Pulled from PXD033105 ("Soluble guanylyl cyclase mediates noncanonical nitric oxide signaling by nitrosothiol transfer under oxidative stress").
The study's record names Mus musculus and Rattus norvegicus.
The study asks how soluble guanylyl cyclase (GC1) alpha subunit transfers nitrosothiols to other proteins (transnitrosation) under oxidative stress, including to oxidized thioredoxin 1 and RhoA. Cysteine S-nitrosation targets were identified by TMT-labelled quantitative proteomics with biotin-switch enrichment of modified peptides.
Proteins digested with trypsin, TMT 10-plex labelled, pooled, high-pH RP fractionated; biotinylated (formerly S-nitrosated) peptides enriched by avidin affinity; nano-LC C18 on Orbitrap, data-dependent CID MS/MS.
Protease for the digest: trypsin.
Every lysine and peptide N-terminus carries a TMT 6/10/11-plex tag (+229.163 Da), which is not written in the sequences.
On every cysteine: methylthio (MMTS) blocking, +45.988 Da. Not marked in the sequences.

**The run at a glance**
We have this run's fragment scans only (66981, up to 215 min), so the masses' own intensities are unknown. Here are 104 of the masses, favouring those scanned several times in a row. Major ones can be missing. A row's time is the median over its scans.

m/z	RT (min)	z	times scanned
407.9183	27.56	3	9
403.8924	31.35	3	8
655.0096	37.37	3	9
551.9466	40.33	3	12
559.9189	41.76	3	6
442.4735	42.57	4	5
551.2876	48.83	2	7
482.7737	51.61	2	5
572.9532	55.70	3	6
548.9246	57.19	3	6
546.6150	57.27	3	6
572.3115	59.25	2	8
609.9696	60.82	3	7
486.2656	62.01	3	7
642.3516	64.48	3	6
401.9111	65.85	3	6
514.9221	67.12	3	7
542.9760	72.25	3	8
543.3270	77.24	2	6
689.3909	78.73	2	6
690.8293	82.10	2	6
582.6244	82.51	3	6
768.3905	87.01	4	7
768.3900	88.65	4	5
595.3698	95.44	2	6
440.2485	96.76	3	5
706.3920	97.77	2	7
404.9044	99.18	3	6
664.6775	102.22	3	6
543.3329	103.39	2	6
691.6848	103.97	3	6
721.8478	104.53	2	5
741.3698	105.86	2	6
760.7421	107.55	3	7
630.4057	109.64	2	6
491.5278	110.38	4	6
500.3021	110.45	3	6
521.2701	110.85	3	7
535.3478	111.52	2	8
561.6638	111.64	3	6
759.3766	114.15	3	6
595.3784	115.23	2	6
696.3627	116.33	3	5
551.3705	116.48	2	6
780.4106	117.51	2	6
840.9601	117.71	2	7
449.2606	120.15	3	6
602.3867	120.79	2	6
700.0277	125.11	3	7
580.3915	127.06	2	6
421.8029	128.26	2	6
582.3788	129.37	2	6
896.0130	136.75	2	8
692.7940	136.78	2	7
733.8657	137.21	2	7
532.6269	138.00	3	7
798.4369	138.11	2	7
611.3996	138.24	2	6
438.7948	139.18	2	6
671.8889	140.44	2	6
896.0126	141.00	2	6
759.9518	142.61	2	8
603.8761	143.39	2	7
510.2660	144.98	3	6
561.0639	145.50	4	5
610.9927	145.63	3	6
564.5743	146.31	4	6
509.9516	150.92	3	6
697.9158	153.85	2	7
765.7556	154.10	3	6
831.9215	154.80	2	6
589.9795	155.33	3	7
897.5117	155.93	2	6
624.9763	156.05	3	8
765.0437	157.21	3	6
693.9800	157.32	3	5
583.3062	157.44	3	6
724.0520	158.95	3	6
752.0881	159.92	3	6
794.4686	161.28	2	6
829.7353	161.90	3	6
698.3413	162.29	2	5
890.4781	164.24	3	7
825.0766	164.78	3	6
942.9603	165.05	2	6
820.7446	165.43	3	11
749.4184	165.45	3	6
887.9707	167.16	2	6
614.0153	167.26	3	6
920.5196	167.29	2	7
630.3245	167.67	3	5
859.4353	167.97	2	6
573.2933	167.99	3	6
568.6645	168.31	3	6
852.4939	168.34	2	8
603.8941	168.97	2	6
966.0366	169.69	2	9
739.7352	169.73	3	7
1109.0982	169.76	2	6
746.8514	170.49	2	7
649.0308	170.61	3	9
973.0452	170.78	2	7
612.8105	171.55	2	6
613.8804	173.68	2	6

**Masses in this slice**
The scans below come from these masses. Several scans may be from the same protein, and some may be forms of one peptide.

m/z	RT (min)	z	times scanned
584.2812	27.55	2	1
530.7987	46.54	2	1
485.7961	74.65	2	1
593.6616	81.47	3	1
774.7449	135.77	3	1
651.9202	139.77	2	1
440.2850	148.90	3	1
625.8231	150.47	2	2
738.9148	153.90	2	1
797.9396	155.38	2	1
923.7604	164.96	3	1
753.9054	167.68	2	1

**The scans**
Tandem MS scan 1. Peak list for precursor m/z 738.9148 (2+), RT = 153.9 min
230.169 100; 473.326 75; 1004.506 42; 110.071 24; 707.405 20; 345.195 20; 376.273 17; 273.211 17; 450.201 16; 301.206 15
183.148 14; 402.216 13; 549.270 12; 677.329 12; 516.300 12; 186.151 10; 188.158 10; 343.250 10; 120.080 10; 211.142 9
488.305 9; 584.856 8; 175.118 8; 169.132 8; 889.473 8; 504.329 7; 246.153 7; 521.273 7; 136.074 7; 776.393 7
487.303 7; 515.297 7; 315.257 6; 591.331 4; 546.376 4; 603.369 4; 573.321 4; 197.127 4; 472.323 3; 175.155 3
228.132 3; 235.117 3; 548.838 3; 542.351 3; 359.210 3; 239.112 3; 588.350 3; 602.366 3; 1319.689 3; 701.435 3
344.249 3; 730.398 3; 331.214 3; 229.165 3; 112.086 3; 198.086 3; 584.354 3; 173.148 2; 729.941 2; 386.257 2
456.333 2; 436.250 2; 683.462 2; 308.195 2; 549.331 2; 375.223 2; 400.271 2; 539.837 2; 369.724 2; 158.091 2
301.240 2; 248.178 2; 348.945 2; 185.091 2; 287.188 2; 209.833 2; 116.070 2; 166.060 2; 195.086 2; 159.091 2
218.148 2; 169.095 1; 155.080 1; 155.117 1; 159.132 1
Peak annotations: [(376.273, "y(1)"), (473.326, "y(2)"), (588.350, "y(3)"), (701.435, "y(4)"), (301.206, "b(1)"), (450.201, "b(2)"), (549.270, "b(3)"), (677.329, "b(4)"), (776.393, "b(5)"), (889.473, "b(6)"), (1004.506, "b(7)"), (273.211, "a(1)"), (521.273, "a(3)"), (730.398, "parent-NH3^2"), (230.169, "tag ion")]
Top hit: ACVQVLDPK
Est. probability: 99%
Source protein: Chitinase domain-containing protein 1 (Chid1, A0JPQ9, Rattus norvegicus)

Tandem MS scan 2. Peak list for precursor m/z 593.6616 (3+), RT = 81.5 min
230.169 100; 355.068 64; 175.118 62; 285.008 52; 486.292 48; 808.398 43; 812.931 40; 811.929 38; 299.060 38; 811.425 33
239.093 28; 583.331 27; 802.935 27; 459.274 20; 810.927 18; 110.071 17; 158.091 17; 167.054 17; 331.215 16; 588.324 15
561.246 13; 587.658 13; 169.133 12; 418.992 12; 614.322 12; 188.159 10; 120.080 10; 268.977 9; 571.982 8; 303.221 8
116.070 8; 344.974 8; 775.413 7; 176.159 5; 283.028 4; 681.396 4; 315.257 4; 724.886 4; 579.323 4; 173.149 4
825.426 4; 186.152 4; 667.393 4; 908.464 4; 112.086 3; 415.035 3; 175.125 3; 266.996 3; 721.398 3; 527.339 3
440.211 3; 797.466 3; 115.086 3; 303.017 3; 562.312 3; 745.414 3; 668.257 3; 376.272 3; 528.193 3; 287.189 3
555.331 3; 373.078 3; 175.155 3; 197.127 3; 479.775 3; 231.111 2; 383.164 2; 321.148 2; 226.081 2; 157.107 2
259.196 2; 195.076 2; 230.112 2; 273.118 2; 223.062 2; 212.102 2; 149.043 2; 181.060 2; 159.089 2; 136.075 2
Peak annotations: [(175.118, "y(1)"), (614.322, "y(5)"), (486.292, "y(6)^2"), (724.886, "y(10)^2"), (331.215, "b(1)"), (459.274, "b(2)"), (808.398, "b(5)"), (583.331, "b(6)^2"), (681.396, "b(8)^2"), (745.414, "b(9)^2"), (802.935, "b(10)^2"), (157.107, "y(1)-H2O"), (158.091, "y(1)-NH3"), (273.118, "y(2)-NH3"), (588.324, "b(3)-H2O"), (303.221, "a(1)"), (587.658, "parent-H2O^3"), (440.211, "int PVQD"), (112.086, "imm R-NH3"), (120.080, "imm F"), (230.169, "tag ion")]
Top hit: TQFSDKPVQDR
Est. probability: 99%
Source protein: Chitinase domain-containing protein 1 (Chid1, A0JPQ9, Rattus norvegicus)

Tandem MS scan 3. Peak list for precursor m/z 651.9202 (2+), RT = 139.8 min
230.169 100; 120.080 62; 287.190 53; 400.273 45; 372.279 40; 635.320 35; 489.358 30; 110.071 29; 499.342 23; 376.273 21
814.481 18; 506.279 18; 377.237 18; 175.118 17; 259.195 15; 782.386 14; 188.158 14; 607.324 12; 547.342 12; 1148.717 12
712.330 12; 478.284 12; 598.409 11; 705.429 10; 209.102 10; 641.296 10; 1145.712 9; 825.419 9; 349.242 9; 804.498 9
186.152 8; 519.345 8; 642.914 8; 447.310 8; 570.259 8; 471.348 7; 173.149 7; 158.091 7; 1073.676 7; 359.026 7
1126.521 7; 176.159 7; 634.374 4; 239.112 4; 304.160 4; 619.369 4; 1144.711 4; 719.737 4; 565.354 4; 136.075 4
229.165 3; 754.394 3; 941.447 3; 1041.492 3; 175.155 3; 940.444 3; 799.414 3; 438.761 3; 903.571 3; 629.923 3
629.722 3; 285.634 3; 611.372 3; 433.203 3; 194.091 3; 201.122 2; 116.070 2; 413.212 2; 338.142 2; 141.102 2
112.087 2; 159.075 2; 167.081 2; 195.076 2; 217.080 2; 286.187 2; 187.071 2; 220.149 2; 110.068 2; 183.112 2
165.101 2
Peak annotations: [(376.273, "y(1)"), (489.358, "y(2)"), (705.429, "y(4)"), (804.498, "y(5)"), (903.571, "y(6)"), (287.190, "b(1)"), (400.273, "b(2)"), (499.342, "b(3)"), (598.409, "b(4)"), (814.481, "b(6)"), (259.195, "a(1)"), (372.279, "a(2)"), (471.348, "a(3)"), (642.914, "parent-H2O^2"), (230.169, "tag ion")]
Top hit: GLVVTDIK
Est. probability: 99%
Source protein: Chitinase domain-containing protein 1 (Chid1, A0JPQ9, Rattus norvegicus)

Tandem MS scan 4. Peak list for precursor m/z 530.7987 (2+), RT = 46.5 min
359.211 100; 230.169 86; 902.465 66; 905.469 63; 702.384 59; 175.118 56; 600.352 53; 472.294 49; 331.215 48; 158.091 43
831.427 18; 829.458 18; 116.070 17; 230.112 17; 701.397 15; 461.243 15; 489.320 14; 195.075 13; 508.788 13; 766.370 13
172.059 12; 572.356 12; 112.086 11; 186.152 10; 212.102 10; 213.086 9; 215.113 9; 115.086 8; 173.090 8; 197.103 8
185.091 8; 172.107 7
Peak annotations: [(175.118, "y(1)"), (461.243, "y(4)"), (702.384, "y(6)"), (359.211, "b(1)"), (472.294, "b(2)"), (600.352, "b(3)"), (701.397, "b(4)"), (829.458, "b(5)"), (158.091, "y(1)-NH3"), (215.113, "y(2)-NH3"), (331.215, "a(1)"), (572.356, "a(3)"), (212.102, "int QT-H2O"), (230.112, "int QT"), (112.086, "imm R-NH3"), (230.169, "tag ion")]
Top hit: ELQTQGR
Est. probability: 85%
Next best: another sequence or form, 15%
Source protein: Xaa-Pro aminopeptidase 1 (Xpnpep1, O54975, Rattus norvegicus)

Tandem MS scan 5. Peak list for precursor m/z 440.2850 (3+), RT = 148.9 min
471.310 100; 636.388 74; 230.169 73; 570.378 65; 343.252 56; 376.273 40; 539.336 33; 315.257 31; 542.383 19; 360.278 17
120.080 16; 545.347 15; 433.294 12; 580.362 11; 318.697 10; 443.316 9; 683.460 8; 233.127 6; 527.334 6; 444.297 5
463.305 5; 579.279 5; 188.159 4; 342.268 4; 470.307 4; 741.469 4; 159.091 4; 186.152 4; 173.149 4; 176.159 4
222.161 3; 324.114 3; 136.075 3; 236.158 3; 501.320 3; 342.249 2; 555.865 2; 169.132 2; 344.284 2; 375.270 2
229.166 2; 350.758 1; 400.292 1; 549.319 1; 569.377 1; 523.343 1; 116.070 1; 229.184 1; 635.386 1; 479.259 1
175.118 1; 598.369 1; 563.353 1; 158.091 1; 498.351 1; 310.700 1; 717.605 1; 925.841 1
Peak annotations: [(376.273, "y(1)"), (539.336, "y(2)"), (636.388, "y(3)"), (318.697, "y(3)^2"), (343.252, "b(1)"), (471.310, "b(2)"), (570.378, "b(3)"), (683.460, "b(4)"), (315.257, "a(1)"), (443.316, "a(2)"), (542.383, "a(3)"), (136.075, "imm Y"), (230.169, "tag ion")]
Top hit: IQVLPYK
Est. probability: 95%
Source protein: Xaa-Pro aminopeptidase 1 (Xpnpep1, O54975, Rattus norvegicus)

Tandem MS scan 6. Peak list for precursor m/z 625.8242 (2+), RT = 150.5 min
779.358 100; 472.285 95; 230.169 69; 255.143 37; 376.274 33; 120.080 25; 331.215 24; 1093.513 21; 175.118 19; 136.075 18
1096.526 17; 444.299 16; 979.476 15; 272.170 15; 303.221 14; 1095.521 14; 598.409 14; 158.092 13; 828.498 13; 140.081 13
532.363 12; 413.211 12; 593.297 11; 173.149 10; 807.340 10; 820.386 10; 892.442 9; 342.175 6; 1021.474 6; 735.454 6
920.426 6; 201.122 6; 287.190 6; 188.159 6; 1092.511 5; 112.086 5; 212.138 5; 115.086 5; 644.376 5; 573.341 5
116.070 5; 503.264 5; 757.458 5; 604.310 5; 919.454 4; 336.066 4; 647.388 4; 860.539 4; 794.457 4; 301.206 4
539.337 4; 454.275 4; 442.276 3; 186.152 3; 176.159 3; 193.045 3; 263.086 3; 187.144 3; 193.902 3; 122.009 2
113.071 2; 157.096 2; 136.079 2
Peak annotations: [(175.118, "y(1)"), (272.170, "y(2)"), (472.285, "y(4)"), (807.340, "y(7)"), (920.426, "y(8)"), (331.215, "b(1)"), (444.299, "b(2)"), (593.297, "b(3)"), (779.358, "b(5)"), (892.442, "b(6)"), (979.476, "b(7)"), (158.092, "y(1)-NH3"), (255.143, "y(2)-NH3"), (342.175, "y(3)-NH3"), (454.275, "y(4)-H2O"), (303.221, "a(1)"), (201.122, "int LS"), (263.086, "int LC"), (336.066, "int CAD"), (112.086, "imm R-NH3"), (230.169, "tag ion")]
Top hit: TLCADLSPR
Est. probability: 99%
Source protein: Xaa-Pro aminopeptidase 1 (Xpnpep1, O54975, Rattus norvegicus)

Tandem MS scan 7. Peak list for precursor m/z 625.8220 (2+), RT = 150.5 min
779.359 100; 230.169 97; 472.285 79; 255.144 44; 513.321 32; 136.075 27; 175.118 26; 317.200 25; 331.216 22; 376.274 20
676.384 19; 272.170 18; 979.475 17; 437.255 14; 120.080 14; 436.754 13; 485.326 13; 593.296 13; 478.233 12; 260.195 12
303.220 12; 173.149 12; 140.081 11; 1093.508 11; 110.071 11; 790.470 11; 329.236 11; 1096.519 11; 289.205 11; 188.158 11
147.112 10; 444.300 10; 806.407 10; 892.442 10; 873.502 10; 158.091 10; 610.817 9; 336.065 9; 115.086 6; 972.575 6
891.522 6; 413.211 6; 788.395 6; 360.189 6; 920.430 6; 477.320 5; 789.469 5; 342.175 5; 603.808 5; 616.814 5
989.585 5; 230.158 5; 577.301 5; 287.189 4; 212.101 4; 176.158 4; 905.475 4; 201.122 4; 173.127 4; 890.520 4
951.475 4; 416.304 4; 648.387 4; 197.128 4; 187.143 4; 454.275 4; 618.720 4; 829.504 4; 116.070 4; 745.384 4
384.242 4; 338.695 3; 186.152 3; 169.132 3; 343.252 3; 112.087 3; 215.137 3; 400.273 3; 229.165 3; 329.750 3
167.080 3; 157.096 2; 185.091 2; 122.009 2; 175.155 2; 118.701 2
Same precursor as scan 6 and at about the same time. Recurring here: that scan's b(3), b(5), b(6), b(7), y(1), y(2), y(4) and y(8).
Peak annotations: [(175.118, "y(1)"), (272.170, "y(2)"), (472.285, "y(4)"), (920.430, "y(8)"), (331.216, "b(1)"), (444.300, "b(2)"), (593.296, "b(3)"), (779.359, "b(5)"), (892.442, "b(6)"), (979.475, "b(7)"), (158.091, "y(1)-NH3"), (255.144, "y(2)-NH3"), (342.175, "y(3)-NH3"), (454.275, "y(4)-H2O"), (303.220, "a(1)"), (416.304, "a(2)"), (951.475, "a(7)"), (616.814, "parent-H2O^2"), (336.065, "int CAD"), (112.087, "imm R-NH3"), (230.169, "tag ion")]
Top hit: TLCADLSPR
Est. probability: 99%
Source protein: Xaa-Pro aminopeptidase 1 (Xpnpep1, O54975, Rattus norvegicus)

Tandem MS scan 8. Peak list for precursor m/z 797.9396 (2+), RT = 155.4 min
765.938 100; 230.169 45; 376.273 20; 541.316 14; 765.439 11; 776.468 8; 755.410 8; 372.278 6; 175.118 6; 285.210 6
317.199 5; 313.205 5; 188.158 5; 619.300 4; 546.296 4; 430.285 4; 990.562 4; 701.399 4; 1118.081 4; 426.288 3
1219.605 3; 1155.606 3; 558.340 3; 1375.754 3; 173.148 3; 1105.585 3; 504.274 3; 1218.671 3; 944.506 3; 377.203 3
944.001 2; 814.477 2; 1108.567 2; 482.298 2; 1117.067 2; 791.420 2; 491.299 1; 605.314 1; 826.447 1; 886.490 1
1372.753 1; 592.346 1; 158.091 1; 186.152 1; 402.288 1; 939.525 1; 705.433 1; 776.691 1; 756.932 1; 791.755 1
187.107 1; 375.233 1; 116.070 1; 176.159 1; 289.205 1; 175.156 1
Peak annotations: [(376.273, "y(1)"), (491.299, "y(2)"), (592.346, "y(3)"), (705.433, "y(4)"), (776.468, "y(5)"), (990.562, "y(7)"), (1105.585, "y(8)"), (1218.671, "y(9)"), (377.203, "b(1)"), (605.314, "b(3)"), (1219.605, "b(9)"), (426.288, "b(2)-CH4SO"), (541.316, "b(3)-CH4SO"), (755.410, "b(5)-CH4SO"), (826.447, "b(6)-CH4SO"), (939.525, "b(7)-CH4SO"), (1155.606, "b(9)-CH4SO"), (765.938, "parent-CH4SO^2"), (230.169, "tag ion")]
Top hit: M(+15.99)IDVDALTDK
Est. probability: 90%
Source protein: Xaa-Pro aminopeptidase 1 (Xpnpep1, O54975, Rattus norvegicus)

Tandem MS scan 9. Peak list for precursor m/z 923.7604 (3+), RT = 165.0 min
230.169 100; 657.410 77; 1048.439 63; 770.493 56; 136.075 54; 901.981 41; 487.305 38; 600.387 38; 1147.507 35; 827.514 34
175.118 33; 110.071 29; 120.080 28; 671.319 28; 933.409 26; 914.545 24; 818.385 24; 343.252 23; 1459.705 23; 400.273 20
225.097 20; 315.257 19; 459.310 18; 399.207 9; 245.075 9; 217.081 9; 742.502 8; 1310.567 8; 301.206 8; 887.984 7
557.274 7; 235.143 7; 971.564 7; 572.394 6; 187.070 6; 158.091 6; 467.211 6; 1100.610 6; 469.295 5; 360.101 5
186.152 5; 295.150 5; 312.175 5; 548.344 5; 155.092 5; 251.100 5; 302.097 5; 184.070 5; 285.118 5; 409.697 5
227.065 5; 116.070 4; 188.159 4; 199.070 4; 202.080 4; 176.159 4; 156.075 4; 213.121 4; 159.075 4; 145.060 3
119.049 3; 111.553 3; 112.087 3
Peak annotations: [(175.118, "y(1)"), (312.175, "y(2)"), (399.207, "y(3)"), (557.274, "y(5)"), (671.319, "y(6)"), (818.385, "y(7)"), (409.697, "y(7)^2"), (933.409, "y(8)"), (467.211, "y(8)^2"), (1048.439, "y(9)"), (1147.507, "y(10)"), (1310.567, "y(11)"), (343.252, "b(1)"), (400.273, "b(2)"), (487.305, "b(3)"), (600.387, "b(4)"), (657.410, "b(5)"), (770.493, "b(6)"), (827.514, "b(7)"), (914.545, "b(8)"), (971.564, "b(9)"), (1100.610, "b(10)"), (1459.705, "b(13)"), (158.091, "y(1)-NH3"), (295.150, "y(2)-NH3"), (469.295, "b(3)-H2O"), (315.257, "a(1)"), (459.310, "a(3)"), (572.394, "a(4)"), (742.502, "a(6)"), (145.060, "int GS"), (159.075, "int SA"), (184.070, "int NS-H2O"), (187.070, "int GE"), (202.080, "int NS"), (217.081, "int ED-CO"), (225.097, "int SH"), (227.065, "int ED-H2O"), (245.075, "int ED"), (302.097, "int GED"), (360.101, "int DED"), (110.071, "imm H"), (112.087, "imm R-NH3"), (120.080, "imm F"), (136.075, "imm Y"), (230.169, "tag ion")]
Top hit: IGSLGLGSGEDEDYVDDFNSASHR
Est. probability: 99%
Source protein: Centrosomal protein 43 (Cep43, Q4V7C1, Rattus norvegicus)

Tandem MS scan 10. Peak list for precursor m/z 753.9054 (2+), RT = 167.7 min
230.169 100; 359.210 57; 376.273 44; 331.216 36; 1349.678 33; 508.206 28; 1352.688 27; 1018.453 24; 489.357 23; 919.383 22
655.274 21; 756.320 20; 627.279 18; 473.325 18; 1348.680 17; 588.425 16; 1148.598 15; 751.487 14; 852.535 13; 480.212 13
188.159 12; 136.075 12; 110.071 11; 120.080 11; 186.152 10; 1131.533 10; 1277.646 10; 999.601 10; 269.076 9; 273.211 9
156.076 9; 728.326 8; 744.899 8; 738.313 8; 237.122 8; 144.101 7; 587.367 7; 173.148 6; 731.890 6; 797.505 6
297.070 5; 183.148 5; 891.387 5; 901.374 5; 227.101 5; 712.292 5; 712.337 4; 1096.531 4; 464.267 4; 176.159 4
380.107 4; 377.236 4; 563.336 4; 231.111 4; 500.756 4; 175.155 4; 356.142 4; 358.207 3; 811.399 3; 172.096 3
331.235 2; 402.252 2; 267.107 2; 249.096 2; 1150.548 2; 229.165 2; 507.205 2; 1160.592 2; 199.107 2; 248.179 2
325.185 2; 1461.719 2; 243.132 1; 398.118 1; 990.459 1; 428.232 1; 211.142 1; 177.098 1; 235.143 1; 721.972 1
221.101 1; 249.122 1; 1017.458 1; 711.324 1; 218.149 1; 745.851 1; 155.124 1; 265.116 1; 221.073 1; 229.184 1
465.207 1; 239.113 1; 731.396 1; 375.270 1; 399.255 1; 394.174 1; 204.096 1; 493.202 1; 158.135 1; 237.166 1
Peak annotations: [(376.273, "y(1)"), (489.357, "y(2)"), (588.425, "y(3)"), (751.487, "y(4)"), (852.535, "y(5)"), (999.601, "y(6)"), (1148.598, "y(7)"), (359.210, "b(1)"), (508.206, "b(2)"), (655.274, "b(3)"), (756.320, "b(4)"), (919.383, "b(5)"), (1018.453, "b(6)"), (1131.533, "b(7)"), (738.313, "b(4)-H2O"), (901.374, "b(5)-H2O"), (331.216, "a(1)"), (480.212, "a(2)"), (627.279, "a(3)"), (728.326, "a(4)"), (891.387, "a(5)"), (990.459, "a(6)"), (744.899, "parent-H2O^2"), (231.111, "int FT-H2O"), (237.122, "int TY-CO"), (249.122, "int FT"), (265.116, "int TY"), (269.076, "int CF-CO"), (297.070, "int CF"), (380.107, "int CFT-H2O"), (398.118, "int CFT"), (120.080, "imm F"), (136.075, "imm Y"), (230.169, "tag ion")]
Top hit: ECFTYVLK
Est. probability: 99%
Source protein: Xaa-Pro aminopeptidase 1 (Xpnpep1, O54975, Rattus norvegicus)

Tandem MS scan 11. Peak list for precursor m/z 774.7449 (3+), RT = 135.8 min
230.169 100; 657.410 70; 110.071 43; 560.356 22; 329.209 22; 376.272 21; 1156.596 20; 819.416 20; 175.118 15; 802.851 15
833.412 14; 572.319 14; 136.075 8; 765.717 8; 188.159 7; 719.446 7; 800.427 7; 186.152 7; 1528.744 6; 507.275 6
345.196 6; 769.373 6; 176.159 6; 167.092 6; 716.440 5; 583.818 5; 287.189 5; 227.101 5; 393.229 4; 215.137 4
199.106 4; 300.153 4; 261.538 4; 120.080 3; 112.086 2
Peak annotations: [(376.272, "y(1)"), (560.356, "y(3)"), (657.410, "y(4)"), (329.209, "y(4)^2"), (583.818, "y(9)^2"), (287.189, "b(1)"), (572.319, "b(4)"), (800.427, "b(6)"), (1156.596, "b(10)"), (1528.744, "b(14)"), (833.412, "b(15)^2"), (199.106, "int PT"), (300.153, "int ALD"), (110.071, "imm H"), (230.169, "tag ion")]
Top hit: GPTSVEGALDLSDGHPPSK
Est. probability: 90%
Source protein: Centrosomal protein 43 (Cep43, Q4V7C1, Rattus norvegicus)

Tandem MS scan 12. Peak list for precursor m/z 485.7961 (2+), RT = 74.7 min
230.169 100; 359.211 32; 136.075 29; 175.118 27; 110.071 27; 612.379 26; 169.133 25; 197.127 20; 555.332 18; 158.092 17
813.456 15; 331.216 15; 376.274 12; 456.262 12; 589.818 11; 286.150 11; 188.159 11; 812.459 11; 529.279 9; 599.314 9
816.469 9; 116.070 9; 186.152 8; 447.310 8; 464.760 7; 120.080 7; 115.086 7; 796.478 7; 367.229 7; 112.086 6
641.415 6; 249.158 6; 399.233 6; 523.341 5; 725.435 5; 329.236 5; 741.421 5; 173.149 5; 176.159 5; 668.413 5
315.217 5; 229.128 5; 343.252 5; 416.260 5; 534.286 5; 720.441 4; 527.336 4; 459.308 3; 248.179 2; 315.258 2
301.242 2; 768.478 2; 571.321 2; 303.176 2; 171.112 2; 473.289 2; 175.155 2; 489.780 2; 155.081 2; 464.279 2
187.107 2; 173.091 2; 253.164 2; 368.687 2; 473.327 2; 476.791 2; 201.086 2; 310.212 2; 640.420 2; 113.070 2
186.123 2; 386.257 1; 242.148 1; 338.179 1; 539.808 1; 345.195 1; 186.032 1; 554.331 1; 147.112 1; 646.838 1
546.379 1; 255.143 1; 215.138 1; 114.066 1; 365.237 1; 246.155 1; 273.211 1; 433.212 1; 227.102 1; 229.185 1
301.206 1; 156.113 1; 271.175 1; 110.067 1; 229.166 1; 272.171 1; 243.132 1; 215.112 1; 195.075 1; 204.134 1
Peak annotations: [(175.118, "y(1)"), (246.155, "y(2)"), (303.176, "y(3)"), (416.260, "y(4)"), (612.379, "y(6)"), (359.211, "b(1)"), (456.262, "b(2)"), (555.332, "b(3)"), (668.413, "b(4)"), (725.435, "b(5)"), (796.478, "b(6)"), (158.092, "y(1)-NH3"), (229.128, "y(2)-NH3"), (286.150, "y(3)-NH3"), (399.233, "y(4)-NH3"), (331.216, "a(1)"), (527.336, "a(3)"), (640.420, "a(4)"), (768.478, "a(6)"), (476.791, "parent-H2O^2"), (242.148, "int IGA"), (310.212, "int PVI"), (112.086, "imm R-NH3"), (230.169, "tag ion")]
Top hit: EPVIGAR
Est. probability: 98%
Source protein: Chitinase domain-containing protein 1 (Chid1, A0JPQ9, Rattus norvegicus)

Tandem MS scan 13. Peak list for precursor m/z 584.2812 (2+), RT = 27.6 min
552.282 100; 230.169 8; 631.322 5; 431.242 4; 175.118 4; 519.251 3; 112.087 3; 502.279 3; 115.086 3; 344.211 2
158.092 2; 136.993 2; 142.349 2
Peak annotations: [(175.118, "y(1)"), (344.211, "b(1)"), (431.242, "b(2)"), (502.279, "b(3)"), (631.322, "b(4)"), (158.092, "y(1)-NH3"), (552.282, "parent-CH4SO^2"), (112.087, "imm R-NH3"), (230.169, "tag ion")]
Top hit: NSAESAGM(+15.99)R
Est. probability: 90%
Source protein: Xaa-Pro aminopeptidase 1 (Xpnpep1, O54975, Rattus norvegicus)

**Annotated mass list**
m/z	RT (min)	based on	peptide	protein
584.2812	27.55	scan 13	NSAESAGM(+15.99)R	Xpnpep1
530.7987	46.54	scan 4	ELQTQGR	Xpnpep1
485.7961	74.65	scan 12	EPVIGAR	Chid1
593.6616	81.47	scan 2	TQFSDKPVQDR	Chid1
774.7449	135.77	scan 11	GPTSVEGALDLSDGHPPSK	Cep43
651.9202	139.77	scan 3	GLVVTDIK	Chid1
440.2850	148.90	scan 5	IQVLPYK	Xpnpep1
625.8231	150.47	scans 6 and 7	TLCADLSPR	Xpnpep1
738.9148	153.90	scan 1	ACVQVLDPK	Chid1
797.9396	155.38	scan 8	M(+15.99)IDVDALTDK	Xpnpep1
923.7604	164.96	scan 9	IGSLGLGSGEDEDYVDDFNSASHR	Cep43
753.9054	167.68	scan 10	ECFTYVLK	Xpnpep1

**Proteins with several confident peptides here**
- Scans 1, 2, 3 and 12: 4 peptides of Chitinase domain-containing protein 1 (Chid1, A0JPQ9, Rattus norvegicus). These scans cover residues 38-56, 280-288 and 314-320 of its 393 residues.
- Scans 4, 5, 6, 7, 8, 10 and 13: 6 peptides of Xaa-Pro aminopeptidase 1 (Xpnpep1, O54975, Rattus norvegicus). These scans cover residues 263-269, 277-285, 323-331, 442-449, 571-580 and 599-605 of its 623 residues.
- Scans 9 and 11: 2 peptides of Centrosomal protein 43 (Cep43, Q4V7C1, Rattus norvegicus). These scans cover residues 141-159 and 324-347 of its 399 residues.